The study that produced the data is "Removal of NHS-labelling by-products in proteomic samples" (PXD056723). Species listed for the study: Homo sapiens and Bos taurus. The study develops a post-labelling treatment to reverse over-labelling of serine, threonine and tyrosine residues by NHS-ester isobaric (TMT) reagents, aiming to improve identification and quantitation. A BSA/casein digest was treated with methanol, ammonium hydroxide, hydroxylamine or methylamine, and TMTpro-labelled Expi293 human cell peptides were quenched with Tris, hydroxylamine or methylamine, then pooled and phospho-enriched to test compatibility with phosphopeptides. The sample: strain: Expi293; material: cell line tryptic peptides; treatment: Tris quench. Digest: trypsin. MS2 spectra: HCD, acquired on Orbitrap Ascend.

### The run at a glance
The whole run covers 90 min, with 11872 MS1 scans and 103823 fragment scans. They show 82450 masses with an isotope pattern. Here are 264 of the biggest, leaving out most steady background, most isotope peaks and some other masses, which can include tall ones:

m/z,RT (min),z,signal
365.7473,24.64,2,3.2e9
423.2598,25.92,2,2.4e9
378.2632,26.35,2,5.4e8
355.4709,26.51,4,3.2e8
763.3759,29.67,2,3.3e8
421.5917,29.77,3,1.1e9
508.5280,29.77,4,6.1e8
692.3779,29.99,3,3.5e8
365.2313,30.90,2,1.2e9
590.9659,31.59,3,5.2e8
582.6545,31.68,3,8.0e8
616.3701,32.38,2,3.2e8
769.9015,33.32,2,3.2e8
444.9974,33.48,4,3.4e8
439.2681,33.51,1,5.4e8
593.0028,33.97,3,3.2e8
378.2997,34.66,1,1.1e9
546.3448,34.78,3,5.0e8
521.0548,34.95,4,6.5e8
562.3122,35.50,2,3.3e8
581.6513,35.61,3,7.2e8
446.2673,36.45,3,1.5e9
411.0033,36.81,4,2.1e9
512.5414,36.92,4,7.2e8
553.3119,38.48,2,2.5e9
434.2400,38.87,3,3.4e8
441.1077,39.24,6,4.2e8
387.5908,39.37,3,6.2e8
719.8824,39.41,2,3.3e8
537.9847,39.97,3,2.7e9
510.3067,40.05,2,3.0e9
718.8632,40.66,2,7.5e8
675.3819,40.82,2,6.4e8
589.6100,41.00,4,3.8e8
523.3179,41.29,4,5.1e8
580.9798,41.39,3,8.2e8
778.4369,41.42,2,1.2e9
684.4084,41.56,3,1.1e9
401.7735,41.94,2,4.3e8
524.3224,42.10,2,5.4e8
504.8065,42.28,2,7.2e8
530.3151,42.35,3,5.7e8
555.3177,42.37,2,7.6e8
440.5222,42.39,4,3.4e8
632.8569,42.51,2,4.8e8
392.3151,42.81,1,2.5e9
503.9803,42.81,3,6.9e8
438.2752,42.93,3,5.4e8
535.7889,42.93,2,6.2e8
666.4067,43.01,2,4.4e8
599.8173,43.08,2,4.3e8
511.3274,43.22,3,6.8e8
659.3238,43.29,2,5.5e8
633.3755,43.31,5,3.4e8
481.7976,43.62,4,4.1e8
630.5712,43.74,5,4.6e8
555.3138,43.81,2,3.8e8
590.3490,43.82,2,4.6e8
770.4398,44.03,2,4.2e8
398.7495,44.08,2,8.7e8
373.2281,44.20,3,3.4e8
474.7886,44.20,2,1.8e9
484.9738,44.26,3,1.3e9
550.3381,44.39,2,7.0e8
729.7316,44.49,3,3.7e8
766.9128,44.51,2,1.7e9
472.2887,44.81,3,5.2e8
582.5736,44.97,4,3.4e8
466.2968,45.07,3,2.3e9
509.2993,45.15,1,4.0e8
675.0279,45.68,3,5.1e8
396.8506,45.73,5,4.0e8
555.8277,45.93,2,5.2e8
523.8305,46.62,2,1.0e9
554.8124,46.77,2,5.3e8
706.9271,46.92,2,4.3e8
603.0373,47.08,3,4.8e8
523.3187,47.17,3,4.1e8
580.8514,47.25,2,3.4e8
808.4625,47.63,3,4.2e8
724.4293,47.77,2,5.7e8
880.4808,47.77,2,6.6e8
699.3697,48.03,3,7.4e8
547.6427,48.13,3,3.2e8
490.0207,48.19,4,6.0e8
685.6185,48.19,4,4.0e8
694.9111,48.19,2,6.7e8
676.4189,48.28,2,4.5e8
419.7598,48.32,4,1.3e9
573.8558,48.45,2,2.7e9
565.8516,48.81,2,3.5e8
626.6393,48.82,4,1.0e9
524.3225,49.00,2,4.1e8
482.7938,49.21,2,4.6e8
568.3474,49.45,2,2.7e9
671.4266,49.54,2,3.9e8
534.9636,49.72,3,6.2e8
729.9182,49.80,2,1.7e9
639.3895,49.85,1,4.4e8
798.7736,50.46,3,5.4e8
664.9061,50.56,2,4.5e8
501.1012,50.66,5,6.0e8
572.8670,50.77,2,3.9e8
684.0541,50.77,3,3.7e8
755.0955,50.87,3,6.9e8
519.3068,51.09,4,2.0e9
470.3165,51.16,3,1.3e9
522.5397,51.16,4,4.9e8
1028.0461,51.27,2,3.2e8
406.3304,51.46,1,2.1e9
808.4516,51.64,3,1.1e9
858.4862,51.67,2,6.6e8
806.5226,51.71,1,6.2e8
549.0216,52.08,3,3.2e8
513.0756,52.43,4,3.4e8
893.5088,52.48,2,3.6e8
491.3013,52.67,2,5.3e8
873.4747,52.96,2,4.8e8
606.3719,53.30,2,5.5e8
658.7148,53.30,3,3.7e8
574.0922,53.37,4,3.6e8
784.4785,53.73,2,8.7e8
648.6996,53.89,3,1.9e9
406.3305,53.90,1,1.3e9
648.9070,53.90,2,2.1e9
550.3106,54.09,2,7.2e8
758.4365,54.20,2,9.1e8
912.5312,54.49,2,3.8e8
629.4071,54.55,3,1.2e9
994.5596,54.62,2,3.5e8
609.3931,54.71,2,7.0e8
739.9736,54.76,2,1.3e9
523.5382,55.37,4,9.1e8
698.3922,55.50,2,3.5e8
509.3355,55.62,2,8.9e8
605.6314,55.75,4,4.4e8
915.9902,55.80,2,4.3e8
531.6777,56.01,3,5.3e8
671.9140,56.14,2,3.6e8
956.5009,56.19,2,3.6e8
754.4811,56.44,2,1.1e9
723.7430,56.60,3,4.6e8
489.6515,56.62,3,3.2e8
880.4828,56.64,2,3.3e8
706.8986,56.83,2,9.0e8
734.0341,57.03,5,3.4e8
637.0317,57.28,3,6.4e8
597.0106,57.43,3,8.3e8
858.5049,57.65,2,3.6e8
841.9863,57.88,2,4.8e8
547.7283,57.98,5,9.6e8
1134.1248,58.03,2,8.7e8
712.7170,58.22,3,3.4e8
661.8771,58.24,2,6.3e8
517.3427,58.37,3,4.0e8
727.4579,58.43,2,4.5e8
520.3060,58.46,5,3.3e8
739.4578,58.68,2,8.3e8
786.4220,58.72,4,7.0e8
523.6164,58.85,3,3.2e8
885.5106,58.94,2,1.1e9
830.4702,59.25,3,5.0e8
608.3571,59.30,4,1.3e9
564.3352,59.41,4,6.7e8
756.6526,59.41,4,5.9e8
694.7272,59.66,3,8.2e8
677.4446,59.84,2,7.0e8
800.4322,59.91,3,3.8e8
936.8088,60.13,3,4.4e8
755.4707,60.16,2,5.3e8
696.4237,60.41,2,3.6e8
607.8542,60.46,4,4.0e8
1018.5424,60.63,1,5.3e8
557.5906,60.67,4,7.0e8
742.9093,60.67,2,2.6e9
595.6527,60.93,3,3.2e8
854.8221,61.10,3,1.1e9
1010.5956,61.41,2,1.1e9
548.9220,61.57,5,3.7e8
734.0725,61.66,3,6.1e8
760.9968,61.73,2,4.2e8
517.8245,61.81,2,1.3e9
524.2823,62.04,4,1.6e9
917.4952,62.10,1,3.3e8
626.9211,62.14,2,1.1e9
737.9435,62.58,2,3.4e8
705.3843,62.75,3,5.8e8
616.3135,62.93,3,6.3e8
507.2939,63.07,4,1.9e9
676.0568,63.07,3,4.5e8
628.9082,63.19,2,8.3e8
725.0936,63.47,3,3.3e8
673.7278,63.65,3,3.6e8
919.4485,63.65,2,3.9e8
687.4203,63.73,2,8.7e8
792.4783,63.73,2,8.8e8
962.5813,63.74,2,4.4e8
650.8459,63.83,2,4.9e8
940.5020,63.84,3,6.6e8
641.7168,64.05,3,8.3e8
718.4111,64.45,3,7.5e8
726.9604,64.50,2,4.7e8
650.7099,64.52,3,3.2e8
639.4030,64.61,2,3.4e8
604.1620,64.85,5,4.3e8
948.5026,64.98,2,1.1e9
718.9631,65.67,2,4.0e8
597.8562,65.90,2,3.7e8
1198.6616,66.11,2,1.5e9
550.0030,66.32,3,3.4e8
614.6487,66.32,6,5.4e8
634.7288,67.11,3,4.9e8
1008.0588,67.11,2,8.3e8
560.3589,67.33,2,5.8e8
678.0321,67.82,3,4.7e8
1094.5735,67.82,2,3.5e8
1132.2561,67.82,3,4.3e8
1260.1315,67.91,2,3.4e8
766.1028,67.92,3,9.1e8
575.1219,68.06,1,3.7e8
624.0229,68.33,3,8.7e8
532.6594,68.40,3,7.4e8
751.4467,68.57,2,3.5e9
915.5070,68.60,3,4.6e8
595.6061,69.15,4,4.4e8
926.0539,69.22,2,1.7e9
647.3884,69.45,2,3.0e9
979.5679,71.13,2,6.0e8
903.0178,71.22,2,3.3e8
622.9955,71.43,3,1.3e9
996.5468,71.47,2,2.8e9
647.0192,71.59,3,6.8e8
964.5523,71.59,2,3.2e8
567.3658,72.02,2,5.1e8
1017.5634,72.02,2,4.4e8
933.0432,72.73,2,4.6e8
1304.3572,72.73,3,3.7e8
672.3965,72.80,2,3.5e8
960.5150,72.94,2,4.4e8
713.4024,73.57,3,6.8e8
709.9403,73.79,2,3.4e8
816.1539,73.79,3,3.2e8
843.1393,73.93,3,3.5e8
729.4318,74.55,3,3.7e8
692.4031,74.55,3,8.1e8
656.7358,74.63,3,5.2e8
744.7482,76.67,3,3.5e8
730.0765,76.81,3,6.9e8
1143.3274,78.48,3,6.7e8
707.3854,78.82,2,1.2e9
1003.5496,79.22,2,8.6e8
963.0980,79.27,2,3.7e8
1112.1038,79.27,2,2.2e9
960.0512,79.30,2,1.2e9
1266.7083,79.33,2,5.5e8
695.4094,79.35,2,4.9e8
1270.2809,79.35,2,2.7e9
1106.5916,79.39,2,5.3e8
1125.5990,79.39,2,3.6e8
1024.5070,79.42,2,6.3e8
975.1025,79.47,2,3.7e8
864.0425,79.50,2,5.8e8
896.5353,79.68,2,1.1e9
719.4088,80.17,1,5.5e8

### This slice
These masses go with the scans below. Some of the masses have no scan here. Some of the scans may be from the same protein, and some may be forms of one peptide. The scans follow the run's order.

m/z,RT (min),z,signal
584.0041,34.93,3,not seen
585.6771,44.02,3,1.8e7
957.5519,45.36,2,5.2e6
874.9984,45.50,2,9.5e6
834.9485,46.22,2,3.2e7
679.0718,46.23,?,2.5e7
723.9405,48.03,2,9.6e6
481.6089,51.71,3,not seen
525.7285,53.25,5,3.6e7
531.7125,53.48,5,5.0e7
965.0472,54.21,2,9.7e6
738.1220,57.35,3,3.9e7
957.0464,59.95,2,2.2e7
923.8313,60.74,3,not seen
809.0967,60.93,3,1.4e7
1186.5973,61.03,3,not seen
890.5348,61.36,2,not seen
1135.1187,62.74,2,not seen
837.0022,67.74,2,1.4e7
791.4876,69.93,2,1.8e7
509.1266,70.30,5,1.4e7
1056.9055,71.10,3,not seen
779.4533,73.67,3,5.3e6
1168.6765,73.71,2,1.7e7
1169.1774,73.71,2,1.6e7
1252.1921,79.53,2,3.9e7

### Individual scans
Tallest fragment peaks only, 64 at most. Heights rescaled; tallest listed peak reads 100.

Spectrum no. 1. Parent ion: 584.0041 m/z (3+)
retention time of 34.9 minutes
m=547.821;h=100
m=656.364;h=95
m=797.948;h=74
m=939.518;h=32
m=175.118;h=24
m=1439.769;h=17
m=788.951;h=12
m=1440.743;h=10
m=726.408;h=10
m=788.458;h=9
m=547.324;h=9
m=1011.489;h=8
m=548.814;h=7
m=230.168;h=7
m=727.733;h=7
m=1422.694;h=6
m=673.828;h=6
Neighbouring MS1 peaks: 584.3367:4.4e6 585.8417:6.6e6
ID: [+304.2071]-NQK[+304.2071]DPGVLDR
Conf.: possible, 60%
Fragment matches: 175.118 = y1; 547.324 = b2; 547.821 = b4²⁺; 656.364 = y6; 788.458 = b9²⁺

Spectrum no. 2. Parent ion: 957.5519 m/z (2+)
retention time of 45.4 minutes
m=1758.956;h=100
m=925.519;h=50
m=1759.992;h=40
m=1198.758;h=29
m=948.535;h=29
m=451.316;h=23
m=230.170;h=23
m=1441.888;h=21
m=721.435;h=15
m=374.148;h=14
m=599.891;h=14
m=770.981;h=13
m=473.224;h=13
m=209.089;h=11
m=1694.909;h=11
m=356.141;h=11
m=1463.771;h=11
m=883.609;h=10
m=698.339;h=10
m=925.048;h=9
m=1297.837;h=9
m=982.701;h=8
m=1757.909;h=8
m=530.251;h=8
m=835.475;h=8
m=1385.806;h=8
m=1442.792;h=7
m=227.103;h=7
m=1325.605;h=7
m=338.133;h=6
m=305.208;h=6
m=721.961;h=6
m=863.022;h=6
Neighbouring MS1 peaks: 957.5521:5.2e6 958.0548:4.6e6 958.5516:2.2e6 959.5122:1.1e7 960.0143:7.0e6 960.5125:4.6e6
ID: [+42.0106]-TTEVGSVSEVK[+304.2071]K[+304.2071]
Conf.: confident, 99%
Fragment matches: 227.103 = b2-H2O; 356.141 = b3-H2O; 451.316 = y1; 473.224 = b4; 530.251 = b5; 698.339 = b7-H2O; 721.435 = y8²⁺; 770.981 = y9²⁺; 883.609 = y2; 948.535 = precursor-H2O²⁺; 982.701 = y3; 1198.758 = y5; 1297.837 = y6; 1441.888 = y8; 1463.771 = b11

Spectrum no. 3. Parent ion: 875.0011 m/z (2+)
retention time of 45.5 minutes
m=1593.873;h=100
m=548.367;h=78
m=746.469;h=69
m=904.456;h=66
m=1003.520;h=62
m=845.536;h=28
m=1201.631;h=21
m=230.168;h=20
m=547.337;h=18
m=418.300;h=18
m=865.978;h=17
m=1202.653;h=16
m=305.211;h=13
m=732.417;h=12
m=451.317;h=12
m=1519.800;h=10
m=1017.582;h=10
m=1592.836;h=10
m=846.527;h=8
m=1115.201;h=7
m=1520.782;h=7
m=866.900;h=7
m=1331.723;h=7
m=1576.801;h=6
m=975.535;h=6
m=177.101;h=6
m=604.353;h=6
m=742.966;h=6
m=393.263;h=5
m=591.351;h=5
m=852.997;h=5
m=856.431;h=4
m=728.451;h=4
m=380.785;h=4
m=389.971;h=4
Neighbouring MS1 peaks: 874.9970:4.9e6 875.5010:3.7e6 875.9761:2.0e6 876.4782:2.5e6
ID: [+304.2071]-LEGQGDVPTPK[+304.2071]
Conf.: confident, 99%
Fragment matches: 305.211 = whole tag; 418.300 = b1; 451.317 = y1; 547.337 = b2; 548.367 = y2; 604.353 = b3; 728.451 = y4-H2O; 732.417 = b4; 746.469 = y4; 845.536 = y5; 865.978 = precursor-H2O²⁺; 904.456 = b6; 975.535 = a7; 1003.520 = b7; 1017.582 = y7; 1201.631 = b9; 1202.653 = y9; 1331.723 = y10

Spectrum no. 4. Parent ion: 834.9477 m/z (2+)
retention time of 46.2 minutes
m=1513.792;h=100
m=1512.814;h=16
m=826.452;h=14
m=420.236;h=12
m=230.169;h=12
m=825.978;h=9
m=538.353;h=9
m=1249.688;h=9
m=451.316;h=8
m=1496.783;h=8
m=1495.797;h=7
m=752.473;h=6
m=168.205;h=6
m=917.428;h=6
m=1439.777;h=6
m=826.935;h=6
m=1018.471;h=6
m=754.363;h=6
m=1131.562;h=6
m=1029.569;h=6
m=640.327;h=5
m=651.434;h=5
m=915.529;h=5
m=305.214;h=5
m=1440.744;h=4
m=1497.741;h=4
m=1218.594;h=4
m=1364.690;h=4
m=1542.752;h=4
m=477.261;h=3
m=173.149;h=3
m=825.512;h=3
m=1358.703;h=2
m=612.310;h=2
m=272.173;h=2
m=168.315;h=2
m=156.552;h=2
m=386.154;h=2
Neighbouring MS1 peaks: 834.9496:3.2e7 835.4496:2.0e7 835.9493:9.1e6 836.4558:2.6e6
ID: [+304.2071]-DGYNYTLSK[+304.2071]
Conf.: confident, 99%
Fragment matches: 305.214 = whole tag; 420.236 = b1; 451.316 = y1; 477.261 = b2; 538.353 = y2; 640.327 = b3; 651.434 = y3; 752.473 = y4; 754.363 = b4; 826.452 = precursor-NH3²⁺; 915.529 = y5; 917.428 = b5; 1018.471 = b6; 1131.562 = b7; 1218.594 = b8; 1249.688 = y8

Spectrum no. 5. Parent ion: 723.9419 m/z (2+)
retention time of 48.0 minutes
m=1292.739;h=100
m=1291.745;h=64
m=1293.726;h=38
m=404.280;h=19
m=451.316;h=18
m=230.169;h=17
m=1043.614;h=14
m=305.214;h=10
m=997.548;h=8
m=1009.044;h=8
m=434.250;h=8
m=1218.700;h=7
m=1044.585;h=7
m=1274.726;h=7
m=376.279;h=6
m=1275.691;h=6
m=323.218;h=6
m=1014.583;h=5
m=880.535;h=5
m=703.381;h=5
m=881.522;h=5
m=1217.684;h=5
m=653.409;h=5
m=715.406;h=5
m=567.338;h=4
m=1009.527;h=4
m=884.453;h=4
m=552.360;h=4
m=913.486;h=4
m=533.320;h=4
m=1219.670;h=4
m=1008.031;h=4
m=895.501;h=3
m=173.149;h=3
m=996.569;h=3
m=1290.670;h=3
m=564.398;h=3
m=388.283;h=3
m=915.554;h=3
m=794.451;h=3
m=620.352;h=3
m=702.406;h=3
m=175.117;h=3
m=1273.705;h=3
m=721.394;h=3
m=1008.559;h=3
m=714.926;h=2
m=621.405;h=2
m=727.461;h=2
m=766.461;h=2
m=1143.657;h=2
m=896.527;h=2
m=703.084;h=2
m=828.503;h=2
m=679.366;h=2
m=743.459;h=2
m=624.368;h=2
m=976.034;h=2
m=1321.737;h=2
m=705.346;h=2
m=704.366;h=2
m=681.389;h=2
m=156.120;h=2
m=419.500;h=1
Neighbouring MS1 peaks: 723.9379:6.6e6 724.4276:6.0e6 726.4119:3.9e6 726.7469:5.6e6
ID: [+304.2071]-VYGGLTTK[+304.2071]
Conf.: confident, 99%
Fragment matches: 305.214 = whole tag; 376.279 = a1; 404.280 = b1; 451.316 = y1; 552.360 = y2; 567.338 = b2; 624.368 = b3; 653.409 = y3; 681.389 = b4; 714.926 = precursor-H2O²⁺; 880.535 = y6; 895.501 = b6; 996.569 = b7; 1043.614 = y7
Probably mixed in: [+304.2071]-EVSTYIK[+304.2071] (2+, m/z 724.43): 533.320 = b2; 564.398 = y2; 620.352 = b3; 727.461 = y3; 828.503 = y4; 997.548 = b6

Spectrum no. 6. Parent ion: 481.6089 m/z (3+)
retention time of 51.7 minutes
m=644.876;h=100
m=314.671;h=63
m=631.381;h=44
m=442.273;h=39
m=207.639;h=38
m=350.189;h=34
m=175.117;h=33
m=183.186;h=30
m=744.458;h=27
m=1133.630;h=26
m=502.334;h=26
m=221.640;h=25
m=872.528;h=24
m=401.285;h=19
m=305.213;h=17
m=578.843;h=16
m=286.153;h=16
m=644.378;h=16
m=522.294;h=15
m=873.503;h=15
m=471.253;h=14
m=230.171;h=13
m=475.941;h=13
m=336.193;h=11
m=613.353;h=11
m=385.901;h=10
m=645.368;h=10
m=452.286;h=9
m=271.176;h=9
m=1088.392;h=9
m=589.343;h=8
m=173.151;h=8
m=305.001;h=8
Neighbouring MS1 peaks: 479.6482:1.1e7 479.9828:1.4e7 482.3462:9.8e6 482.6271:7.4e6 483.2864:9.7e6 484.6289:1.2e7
ID: [+304.2071]-HEGALETLLR
Conf.: confident, 99%
Fragment matches: 175.117 = y1; 221.640 = b1²⁺; 271.176 = y2-NH3; 305.213 = whole tag; 314.671 = b3²⁺; 350.189 = b4²⁺; 401.285 = y3; 442.273 = b1; 471.253 = b6²⁺; 475.941 = precursor-NH3³⁺; 502.334 = y4; 631.381 = y5; 744.458 = y6; 872.528 = y8

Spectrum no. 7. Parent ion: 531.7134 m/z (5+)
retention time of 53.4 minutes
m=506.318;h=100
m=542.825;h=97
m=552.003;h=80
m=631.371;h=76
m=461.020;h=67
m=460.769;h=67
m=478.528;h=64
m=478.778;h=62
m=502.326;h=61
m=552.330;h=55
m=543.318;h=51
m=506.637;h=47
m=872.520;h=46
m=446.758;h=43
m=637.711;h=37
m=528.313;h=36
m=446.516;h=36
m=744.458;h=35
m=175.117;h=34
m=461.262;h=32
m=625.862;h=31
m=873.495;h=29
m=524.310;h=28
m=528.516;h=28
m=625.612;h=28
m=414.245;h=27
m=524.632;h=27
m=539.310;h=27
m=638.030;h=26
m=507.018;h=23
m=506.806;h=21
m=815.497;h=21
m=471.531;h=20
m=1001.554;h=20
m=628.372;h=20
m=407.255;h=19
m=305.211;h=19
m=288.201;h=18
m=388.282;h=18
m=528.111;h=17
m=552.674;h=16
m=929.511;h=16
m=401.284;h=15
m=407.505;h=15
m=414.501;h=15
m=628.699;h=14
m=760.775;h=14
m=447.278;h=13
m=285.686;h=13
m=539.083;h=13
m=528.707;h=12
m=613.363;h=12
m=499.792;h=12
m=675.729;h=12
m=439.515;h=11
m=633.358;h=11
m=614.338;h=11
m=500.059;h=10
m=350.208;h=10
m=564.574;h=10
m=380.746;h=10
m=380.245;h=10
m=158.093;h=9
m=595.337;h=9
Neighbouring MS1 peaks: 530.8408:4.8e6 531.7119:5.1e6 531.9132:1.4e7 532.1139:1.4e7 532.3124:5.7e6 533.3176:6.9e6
Compared with scan 6, this peptide measures about 1211.73 Da heavier. Recurring here: that scan's y1, y3, y4, y5, y6 and y8.
ID: [+304.2071]-AAVGRPLDK[+304.2071]HEGALETLLR
Conf.: confident, 99%
Fragment matches: 158.093 = y1-NH3; 175.117 = y1; 288.201 = y2; 305.211 = whole tag; 380.245 = b5²⁺; 401.284 = y3; 502.326 = y4; 506.318 = b9³⁺; 524.310 = y11³⁺; 528.111 = precursor-H2O⁵⁺; 528.313 = precursor-NH3⁵⁺; 528.516 = precursor-NH3⁵⁺ M+1; 542.825 = b8²⁺; 552.003 = b10³⁺; 613.363 = y5-H2O; 631.371 = y5; 637.711 = b13³⁺; 744.458 = y6; 815.497 = y7; 872.520 = y8; 1001.554 = y9

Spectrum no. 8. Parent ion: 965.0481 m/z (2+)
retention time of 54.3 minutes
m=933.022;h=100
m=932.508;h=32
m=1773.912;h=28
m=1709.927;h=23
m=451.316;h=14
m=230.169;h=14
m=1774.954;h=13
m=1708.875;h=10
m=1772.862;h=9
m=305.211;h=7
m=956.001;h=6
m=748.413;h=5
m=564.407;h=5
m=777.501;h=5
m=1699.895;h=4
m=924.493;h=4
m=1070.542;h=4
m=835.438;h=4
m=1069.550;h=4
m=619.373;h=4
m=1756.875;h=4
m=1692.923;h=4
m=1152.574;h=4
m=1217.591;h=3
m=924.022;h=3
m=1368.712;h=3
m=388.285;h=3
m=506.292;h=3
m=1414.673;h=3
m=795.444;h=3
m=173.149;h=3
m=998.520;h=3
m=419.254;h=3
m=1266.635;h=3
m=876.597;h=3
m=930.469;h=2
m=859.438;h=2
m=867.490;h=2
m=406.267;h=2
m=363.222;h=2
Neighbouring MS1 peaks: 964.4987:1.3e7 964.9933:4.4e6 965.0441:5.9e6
ID: [+304.2071]-TM[+15.9949]QGSEVVNVLK[+304.2071]
Conf.: probable, 90%
Fragment matches: 406.267 = b1; 451.316 = y1; 564.407 = y2; 777.501 = y4; 876.597 = y5; 1152.574 = b8; 1266.635 = b9

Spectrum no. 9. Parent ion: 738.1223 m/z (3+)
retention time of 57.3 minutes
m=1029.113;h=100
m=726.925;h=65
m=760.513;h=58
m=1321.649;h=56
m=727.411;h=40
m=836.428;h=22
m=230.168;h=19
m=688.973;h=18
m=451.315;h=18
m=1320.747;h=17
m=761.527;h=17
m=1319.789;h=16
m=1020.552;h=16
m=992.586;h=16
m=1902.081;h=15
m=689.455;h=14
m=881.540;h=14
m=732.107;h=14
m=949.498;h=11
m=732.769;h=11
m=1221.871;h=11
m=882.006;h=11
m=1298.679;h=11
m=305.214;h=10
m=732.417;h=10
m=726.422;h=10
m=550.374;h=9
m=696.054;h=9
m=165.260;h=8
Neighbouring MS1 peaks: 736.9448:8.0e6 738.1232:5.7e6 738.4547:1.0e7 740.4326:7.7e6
ID: [+304.2071]-TSEVDLAK[+304.2071]PLVK[+304.2071]
Conf.: probable, 90%
Fragment matches: 305.214 = whole tag; 451.315 = y1; 550.374 = y2; 688.973 = y7²⁺; 726.925 = b8²⁺; 732.107 = precursor-H2O³⁺; 760.513 = y4; 836.428 = b5; 881.540 = b11²⁺; 949.498 = b6; 1020.552 = b7

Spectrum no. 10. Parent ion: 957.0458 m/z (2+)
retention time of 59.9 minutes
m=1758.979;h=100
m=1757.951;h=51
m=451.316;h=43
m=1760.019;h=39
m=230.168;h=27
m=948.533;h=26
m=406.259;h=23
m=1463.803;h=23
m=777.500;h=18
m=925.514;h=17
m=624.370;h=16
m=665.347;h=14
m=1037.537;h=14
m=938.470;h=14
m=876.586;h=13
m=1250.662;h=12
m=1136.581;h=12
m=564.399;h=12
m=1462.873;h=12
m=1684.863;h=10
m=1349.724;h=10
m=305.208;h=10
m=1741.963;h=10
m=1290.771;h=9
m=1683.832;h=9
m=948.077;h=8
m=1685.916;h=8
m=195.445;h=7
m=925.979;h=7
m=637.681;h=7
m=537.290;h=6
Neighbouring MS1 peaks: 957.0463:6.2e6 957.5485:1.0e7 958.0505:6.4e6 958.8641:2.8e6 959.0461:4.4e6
Relative to scan 8, the neutral mass is about 16.00 Da lighter. Recurring here: that scan's b1, y1, y2, y4 and y5. Shifted by that mass: scan 8's b8 to 1136.581.
ID: [+304.2071]-TMQGSEVVNVLK[+304.2071]
Conf.: confident, 99%
Fragment matches: 406.259 = b1; 451.316 = y1; 564.399 = y2; 777.500 = y4; 876.586 = y5; 938.470 = b6; 948.533 = precursor-NH3²⁺; 1037.537 = b7; 1136.581 = b8; 1250.662 = b9; 1349.724 = b10

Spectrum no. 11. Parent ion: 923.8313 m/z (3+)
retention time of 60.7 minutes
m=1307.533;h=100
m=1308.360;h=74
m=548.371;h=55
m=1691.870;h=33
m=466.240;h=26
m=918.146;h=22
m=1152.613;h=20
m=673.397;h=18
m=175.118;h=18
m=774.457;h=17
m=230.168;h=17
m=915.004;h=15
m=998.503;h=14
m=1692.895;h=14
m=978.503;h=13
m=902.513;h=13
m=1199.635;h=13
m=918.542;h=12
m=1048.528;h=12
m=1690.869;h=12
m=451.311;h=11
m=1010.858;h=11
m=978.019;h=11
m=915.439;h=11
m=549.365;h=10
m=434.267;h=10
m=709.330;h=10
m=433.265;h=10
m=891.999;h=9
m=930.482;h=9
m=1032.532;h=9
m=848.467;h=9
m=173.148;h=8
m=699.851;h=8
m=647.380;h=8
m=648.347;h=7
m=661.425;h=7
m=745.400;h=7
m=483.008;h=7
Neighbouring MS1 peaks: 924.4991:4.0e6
ID: [+304.2071]-QLLDQVEQIQK[+304.2071]EQDYQR
Conf.: probable, 90%
Fragment matches: 175.118 = y1; 433.265 = b1; 466.240 = y3; 699.851 = y8²⁺; 709.330 = y5; 774.457 = b4; 902.513 = b5; 918.146 = precursor-NH3³⁺; 998.503 = y13²⁺; 1152.613 = b14²⁺

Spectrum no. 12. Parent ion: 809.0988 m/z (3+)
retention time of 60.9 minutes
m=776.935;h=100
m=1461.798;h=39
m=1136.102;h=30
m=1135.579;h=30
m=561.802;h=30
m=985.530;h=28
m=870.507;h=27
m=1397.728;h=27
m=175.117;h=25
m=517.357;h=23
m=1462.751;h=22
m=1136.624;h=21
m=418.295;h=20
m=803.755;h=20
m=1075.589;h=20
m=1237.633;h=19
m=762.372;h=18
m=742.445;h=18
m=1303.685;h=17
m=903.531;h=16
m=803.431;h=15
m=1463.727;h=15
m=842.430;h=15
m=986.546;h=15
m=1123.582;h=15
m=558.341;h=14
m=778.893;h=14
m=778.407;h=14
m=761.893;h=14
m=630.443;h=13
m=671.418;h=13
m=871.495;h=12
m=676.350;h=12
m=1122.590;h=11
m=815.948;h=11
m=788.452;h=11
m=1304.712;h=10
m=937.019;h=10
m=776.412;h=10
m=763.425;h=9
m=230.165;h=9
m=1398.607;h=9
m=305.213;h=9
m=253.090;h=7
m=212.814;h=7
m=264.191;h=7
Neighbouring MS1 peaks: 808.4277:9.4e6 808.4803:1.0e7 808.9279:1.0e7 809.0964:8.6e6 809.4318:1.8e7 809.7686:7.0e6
ID: [+304.2071]-IVITGDGDIDHDQALAQAIR
Conf.: confident, 99%
Fragment matches: 175.117 = y1; 253.090 = internal DH; 305.213 = whole tag; 418.295 = b1; 517.357 = b2; 558.341 = y5; 561.802 = y10²⁺; 630.443 = b3; 671.418 = y6; 742.445 = y7; 761.893 = y14²⁺; 778.407 = b12²⁺; 803.431 = precursor-NH3³⁺; 842.430 = b13²⁺; 870.507 = y8; 903.531 = b6; 985.530 = y9; 1075.589 = b8; 1122.590 = y10; 1237.633 = y11; 1303.685 = b10

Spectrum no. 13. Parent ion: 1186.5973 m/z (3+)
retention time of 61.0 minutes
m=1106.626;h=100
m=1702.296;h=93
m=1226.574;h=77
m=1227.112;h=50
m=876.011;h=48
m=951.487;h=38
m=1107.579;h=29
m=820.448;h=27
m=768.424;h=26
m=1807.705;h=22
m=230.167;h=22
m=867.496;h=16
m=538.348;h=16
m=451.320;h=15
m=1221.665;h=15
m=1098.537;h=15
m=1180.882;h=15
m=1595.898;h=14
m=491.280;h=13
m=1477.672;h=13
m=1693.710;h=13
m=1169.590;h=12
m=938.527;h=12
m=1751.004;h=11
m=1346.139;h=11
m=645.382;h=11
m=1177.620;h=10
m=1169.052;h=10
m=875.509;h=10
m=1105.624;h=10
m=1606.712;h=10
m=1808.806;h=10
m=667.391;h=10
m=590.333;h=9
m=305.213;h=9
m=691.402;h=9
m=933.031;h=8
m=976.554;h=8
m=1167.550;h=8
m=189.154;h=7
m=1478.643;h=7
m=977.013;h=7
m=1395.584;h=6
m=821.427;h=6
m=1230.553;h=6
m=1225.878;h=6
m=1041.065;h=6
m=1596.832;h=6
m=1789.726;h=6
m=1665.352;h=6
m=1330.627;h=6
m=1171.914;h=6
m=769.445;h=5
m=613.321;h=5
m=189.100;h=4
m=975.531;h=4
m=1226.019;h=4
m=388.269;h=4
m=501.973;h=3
ID: [+304.2071]-GEVTEMFSYEESNPK[+304.2071]DPAAVTESK[+304.2071]
Conf.: confident, 99%
Fragment matches: 305.213 = whole tag; 451.320 = y1; 491.280 = b2; 538.348 = y2; 590.333 = b3; 645.382 = internal PK[+304.2071]D; 667.391 = y3; 691.402 = b4; 768.424 = y4; 820.448 = b5; 867.496 = y5; 876.011 = y11²⁺; 933.031 = y12²⁺; 938.527 = y6; 951.487 = b6; 976.554 = y13²⁺; 1041.065 = y14²⁺; 1098.537 = b7; 1106.626 = y8; 1167.550 = b8-H2O; 1169.052 = b15²⁺; 1221.665 = y9; 1226.574 = b16²⁺; 1330.627 = b9-H2O; 1346.139 = b19²⁺; 1477.672 = b10; 1606.712 = b11; 1751.004 = y11

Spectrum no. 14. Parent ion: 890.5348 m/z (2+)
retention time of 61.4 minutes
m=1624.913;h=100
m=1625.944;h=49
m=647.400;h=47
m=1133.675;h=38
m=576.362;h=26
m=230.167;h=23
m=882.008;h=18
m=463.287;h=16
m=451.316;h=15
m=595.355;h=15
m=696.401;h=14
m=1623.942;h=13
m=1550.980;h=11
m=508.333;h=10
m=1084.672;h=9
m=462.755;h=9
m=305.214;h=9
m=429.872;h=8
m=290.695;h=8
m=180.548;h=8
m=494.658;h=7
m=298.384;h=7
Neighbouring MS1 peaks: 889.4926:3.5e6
ID: [+304.2071]-SALAPNLLTSGK[+304.2071]
Conf.: confident, 99%
Fragment matches: 305.214 = whole tag; 451.316 = y1; 508.333 = y2; 576.362 = b3; 647.400 = b4; 1084.672 = b8; 1133.675 = y8

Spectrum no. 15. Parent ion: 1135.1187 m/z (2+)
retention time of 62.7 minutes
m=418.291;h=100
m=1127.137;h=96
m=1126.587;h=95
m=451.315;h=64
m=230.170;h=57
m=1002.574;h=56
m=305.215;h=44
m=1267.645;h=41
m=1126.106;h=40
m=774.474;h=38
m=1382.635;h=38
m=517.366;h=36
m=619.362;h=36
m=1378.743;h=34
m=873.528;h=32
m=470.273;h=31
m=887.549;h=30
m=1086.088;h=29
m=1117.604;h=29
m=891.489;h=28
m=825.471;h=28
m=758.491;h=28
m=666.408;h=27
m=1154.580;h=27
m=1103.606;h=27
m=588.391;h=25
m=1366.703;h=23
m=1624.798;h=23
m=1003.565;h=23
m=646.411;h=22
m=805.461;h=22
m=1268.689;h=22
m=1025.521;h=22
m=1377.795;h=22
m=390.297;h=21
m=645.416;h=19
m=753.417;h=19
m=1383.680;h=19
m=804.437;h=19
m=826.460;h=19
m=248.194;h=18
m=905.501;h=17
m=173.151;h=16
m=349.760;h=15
ID: [+304.2071]-LVEQLDIEETEQSK[+304.2071]
Conf.: confident, 99%
Fragment matches: 305.215 = whole tag; 390.297 = a1; 418.291 = b1; 451.315 = y1; 517.366 = b2; 646.411 = b3; 666.408 = y3; 774.474 = b4; 887.549 = b5; 1002.574 = b6; 1126.106 = precursor-H2O²⁺; 1154.580 = y7; 1267.645 = y8

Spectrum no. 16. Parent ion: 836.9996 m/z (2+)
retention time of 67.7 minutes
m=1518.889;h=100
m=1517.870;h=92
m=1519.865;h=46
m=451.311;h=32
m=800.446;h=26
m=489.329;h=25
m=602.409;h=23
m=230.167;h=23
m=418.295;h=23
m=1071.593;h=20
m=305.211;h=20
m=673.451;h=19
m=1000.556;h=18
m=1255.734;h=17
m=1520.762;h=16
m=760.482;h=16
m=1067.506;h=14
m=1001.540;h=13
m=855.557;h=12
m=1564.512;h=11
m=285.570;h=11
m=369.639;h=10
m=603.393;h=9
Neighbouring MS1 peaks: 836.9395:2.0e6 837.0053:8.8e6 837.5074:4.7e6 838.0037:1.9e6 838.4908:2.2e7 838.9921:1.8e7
ID: [+304.2071]-LALASLGYEK[+304.2071]
Conf.: confident, 99%
Fragment matches: 305.211 = whole tag; 418.295 = b1; 451.311 = y1; 489.329 = b2; 602.409 = b3; 673.451 = b4; 760.482 = b5; 800.446 = y4; 855.557 = b6-H2O; 1000.556 = y6; 1071.593 = y7; 1255.734 = y9

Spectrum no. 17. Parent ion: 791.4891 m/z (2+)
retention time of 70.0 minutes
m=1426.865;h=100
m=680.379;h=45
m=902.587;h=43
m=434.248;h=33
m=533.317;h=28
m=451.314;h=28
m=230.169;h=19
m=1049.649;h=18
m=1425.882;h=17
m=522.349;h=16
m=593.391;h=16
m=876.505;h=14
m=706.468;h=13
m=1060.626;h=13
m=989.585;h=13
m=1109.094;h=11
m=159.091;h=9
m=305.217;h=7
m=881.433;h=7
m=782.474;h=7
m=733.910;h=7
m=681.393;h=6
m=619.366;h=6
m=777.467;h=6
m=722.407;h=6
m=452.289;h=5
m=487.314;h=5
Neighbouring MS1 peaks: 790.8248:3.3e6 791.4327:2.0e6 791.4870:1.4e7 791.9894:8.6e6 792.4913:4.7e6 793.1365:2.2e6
ID: [+304.2071]-EVFPVLAAK[+304.2071]
Conf.: confident, 99%
Fragment matches: 434.248 = b1; 451.314 = y1; 522.349 = y2; 533.317 = b2; 593.391 = y3; 680.379 = b3; 706.468 = y4; 782.474 = precursor-H2O²⁺; 876.505 = b5; 902.587 = y6; 989.585 = b6; 1049.649 = y7; 1060.626 = b7

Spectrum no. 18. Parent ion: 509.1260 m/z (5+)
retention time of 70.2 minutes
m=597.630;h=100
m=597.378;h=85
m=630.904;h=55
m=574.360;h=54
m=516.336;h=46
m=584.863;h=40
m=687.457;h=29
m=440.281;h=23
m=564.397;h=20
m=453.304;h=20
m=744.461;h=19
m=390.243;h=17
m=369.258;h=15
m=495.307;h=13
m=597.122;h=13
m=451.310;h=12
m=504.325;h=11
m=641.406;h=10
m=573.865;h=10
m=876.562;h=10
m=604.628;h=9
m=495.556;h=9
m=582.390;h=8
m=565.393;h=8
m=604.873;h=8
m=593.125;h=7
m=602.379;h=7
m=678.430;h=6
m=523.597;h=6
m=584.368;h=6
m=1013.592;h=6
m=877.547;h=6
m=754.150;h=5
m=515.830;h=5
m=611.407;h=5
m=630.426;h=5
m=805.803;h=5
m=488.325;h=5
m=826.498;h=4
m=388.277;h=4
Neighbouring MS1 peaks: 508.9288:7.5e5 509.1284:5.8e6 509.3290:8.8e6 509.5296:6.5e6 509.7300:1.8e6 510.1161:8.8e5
ID: unknown

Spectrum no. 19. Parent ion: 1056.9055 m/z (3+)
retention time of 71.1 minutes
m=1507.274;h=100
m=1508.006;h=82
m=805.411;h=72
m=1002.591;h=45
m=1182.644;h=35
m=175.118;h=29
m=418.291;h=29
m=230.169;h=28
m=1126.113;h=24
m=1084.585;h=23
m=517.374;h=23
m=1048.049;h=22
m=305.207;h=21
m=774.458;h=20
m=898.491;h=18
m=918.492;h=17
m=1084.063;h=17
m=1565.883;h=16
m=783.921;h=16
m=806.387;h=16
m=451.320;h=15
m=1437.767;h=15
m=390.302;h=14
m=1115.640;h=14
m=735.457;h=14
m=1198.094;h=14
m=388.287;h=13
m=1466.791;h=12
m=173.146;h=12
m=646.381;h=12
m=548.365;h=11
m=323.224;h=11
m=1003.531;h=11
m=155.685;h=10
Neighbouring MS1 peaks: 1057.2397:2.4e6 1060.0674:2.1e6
Relative to scan 15, this peptide measures about 899.47 Da heavier. Shared peaks include that scan's b1, b2, b4 and b6. Shifted by that mass: that scan's y3 to 1565.883 (y10 here).
ID: [+304.2071]-LVEQLDIEETEQSK[+304.2071]LPQYLER
Conf.: probable, 90%
Fragment matches: 175.118 = y1; 390.302 = a1; 418.291 = b1; 517.374 = b2; 774.458 = b4; 805.411 = y6; 898.491 = y12²⁺; 918.492 = y7; 1002.591 = b6; 1084.063 = y15²⁺; 1115.640 = b7; 1126.113 = b14²⁺; 1182.644 = b15²⁺; 1565.883 = y10

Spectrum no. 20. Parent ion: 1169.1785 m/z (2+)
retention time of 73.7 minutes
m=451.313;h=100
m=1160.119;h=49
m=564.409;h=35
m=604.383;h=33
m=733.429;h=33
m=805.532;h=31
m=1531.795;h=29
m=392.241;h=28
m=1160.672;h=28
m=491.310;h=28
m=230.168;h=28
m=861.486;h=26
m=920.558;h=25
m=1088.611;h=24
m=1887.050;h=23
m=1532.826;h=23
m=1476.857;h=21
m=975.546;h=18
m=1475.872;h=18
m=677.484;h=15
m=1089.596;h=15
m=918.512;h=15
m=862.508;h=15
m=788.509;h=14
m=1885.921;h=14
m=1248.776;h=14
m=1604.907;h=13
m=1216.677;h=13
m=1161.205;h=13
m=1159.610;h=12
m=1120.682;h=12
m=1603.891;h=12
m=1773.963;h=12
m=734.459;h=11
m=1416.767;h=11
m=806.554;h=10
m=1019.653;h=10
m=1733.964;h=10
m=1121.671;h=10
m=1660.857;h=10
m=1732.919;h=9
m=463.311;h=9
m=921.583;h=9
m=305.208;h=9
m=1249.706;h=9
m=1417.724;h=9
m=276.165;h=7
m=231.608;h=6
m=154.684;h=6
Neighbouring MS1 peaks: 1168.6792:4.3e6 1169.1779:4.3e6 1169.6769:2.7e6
ID: [+304.2071]-SVIEQGGIQTVDQLIK[+304.2071] with an M+1 precursor
Conf.: likely, 75%
Alternative assignments: [+304.2071]-SVIEQGGIQ[+0.9840]TVDQLIK[+304.2071] [unlikely, 10%]
Fragment matches (first sequence): 392.241 = b1; 451.313 = y1; 463.311 = a2; 491.310 = b2; 564.409 = y2; 604.383 = b3; 677.484 = y3; 733.429 = b4; 788.509 = y4-NH3; 805.532 = y4; 861.486 = b5; 918.512 = b6; 920.558 = y5; 975.546 = b7; 1019.653 = y6; 1088.611 = b8; 1120.682 = y7; 1216.677 = b9; 1416.767 = b11; 1475.872 = y11; 1531.795 = b12; 1603.891 = y12; 1604.907 = y12 M+1

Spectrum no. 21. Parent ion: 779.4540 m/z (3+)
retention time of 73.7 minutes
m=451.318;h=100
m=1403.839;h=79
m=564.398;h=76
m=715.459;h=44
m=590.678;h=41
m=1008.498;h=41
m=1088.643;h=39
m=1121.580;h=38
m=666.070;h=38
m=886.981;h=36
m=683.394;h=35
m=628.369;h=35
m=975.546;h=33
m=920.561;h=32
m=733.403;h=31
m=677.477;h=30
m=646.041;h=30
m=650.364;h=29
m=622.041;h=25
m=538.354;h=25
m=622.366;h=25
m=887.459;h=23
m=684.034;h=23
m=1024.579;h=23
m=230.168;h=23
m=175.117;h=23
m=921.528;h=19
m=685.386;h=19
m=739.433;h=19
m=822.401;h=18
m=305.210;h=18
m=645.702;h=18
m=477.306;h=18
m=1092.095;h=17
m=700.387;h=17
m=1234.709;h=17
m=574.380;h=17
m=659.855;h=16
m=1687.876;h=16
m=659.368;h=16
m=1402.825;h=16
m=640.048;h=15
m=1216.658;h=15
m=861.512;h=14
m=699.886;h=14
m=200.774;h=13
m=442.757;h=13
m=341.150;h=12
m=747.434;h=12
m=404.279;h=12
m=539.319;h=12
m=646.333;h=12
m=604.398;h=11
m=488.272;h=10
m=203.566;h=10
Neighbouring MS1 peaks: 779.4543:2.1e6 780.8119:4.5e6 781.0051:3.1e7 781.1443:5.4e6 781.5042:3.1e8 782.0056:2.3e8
ID: [+304.2071]-SVIEQGGIQTVDQLIK[+304.2071]
Conf.: confident, 99%
Fragment matches: 451.318 = y1; 564.398 = y2; 604.398 = b3; 677.477 = y3; 861.512 = b5; 920.561 = y5; 975.546 = b7; 1088.643 = b8

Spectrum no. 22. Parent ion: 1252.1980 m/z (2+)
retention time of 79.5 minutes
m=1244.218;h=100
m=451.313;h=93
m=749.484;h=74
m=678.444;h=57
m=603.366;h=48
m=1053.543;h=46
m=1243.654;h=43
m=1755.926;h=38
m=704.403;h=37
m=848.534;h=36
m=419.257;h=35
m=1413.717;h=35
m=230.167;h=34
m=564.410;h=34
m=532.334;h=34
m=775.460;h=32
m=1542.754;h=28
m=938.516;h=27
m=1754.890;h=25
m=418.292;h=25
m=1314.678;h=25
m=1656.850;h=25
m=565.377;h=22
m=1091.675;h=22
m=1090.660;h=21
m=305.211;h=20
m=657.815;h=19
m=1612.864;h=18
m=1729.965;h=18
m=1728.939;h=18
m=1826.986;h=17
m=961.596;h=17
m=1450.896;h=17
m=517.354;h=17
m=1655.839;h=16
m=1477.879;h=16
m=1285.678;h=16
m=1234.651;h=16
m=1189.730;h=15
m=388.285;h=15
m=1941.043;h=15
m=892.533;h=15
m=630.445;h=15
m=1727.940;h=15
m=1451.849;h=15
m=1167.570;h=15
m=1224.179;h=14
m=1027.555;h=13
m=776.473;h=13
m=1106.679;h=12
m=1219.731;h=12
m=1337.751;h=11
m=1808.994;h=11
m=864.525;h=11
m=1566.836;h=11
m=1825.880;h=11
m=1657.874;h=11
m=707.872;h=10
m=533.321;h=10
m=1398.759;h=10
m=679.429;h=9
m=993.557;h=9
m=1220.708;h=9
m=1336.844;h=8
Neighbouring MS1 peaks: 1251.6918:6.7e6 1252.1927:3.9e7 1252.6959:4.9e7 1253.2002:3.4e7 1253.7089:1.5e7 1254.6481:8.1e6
ID: [+304.2071]-NLATAYDNFVELVANLK[+304.2071]
Conf.: confident, 99%
Fragment matches: 305.211 = whole tag; 419.257 = b1; 451.313 = y1; 532.334 = b2; 564.410 = y2; 603.366 = b3; 678.444 = y3; 749.484 = y4; 775.460 = b5; 848.534 = y5; 938.516 = b6; 1053.543 = b7; 1090.660 = y7; 1167.570 = b8; 1189.730 = y8; 1314.678 = b9; 1413.717 = b10; 1542.754 = b11; 1655.839 = b12; 1656.850 = b12 M+1; 1728.939 = y12; 1754.890 = b13

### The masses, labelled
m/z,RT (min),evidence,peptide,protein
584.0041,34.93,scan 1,[+304.2071]-NQK[+304.2071]DPGVLDR (uncertain),"S100A11, if the peptide is right"
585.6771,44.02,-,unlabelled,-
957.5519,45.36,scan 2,[+42.0106]-TTEVGSVSEVK[+304.2071]K[+304.2071],EPB41L2
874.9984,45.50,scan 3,[+304.2071]-LEGQGDVPTPK[+304.2071],SUGT1
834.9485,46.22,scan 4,[+304.2071]-DGYNYTLSK[+304.2071],S100A11
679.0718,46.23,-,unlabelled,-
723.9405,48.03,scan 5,[+304.2071]-VYGGLTTK[+304.2071],PDCD6IP
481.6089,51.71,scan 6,[+304.2071]-HEGALETLLR,PDCD6IP
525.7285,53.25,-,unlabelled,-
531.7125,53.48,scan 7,[+304.2071]-AAVGRPLDK[+304.2071]HEGALETLLR,PDCD6IP
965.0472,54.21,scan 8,[+304.2071]-TM[+15.9949]QGSEVVNVLK[+304.2071],PDCD6IP
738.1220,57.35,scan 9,[+304.2071]-TSEVDLAK[+304.2071]PLVK[+304.2071],PDCD6IP
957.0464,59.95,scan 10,[+304.2071]-TMQGSEVVNVLK[+304.2071],PDCD6IP
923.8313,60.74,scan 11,[+304.2071]-QLLDQVEQIQK[+304.2071]EQDYQR,TMED4
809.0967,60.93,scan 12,[+304.2071]-IVITGDGDIDHDQALAQAIR,EPB41L2
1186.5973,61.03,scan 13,[+304.2071]-GEVTEMFSYEESNPK[+304.2071]DPAAVTESK[+304.2071],HM13
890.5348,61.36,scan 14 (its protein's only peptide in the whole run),[+304.2071]-SALAPNLLTSGK[+304.2071],POLR1G (rests on one peptide)
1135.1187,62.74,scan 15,[+304.2071]-LVEQLDIEETEQSK[+304.2071],MRPS27
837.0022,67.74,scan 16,[+304.2071]-LALASLGYEK[+304.2071],PDCD6IP
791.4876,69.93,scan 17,[+304.2071]-EVFPVLAAK[+304.2071],PDCD6IP
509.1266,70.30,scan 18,unlabelled,-
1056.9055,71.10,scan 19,[+304.2071]-LVEQLDIEETEQSK[+304.2071]LPQYLER,MRPS27
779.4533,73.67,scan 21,[+304.2071]-SVIEQGGIQTVDQLIK[+304.2071],PDCD6IP
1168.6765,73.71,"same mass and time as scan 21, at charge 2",[+304.2071]-SVIEQGGIQTVDQLIK[+304.2071],PDCD6IP
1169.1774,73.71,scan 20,[+304.2071]-SVIEQGGIQTVDQLIK[+304.2071] with an M+1 precursor (uncertain),PDCD6IP
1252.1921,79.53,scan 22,[+304.2071]-NLATAYDNFVELVANLK[+304.2071],PDCD6IP

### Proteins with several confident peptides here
- Scans 2 and 12: 2 peptides of Band 4.1-like protein 2 (EPB41L2, O43491). These scans cover residues 2-13 and 958-977 of its 1005 residues.
- Scans 5, 6, 7, 8, 9, 10, 16, 17, 20, 21 and 22: 9 peptides of Programmed cell death 6-interacting protein (PDCD6IP, Q8WUM4). These scans cover residues 12-23, 52-70, 111-120, 240-248, 423-438, 542-553, 607-614 and 655-671 of its 868 residues.
- Scans 15 and 19: 2 peptides of Small ribosomal subunit protein mS27 (MRPS27, Q92552). These scans cover residues 313-333 of its 414 residues.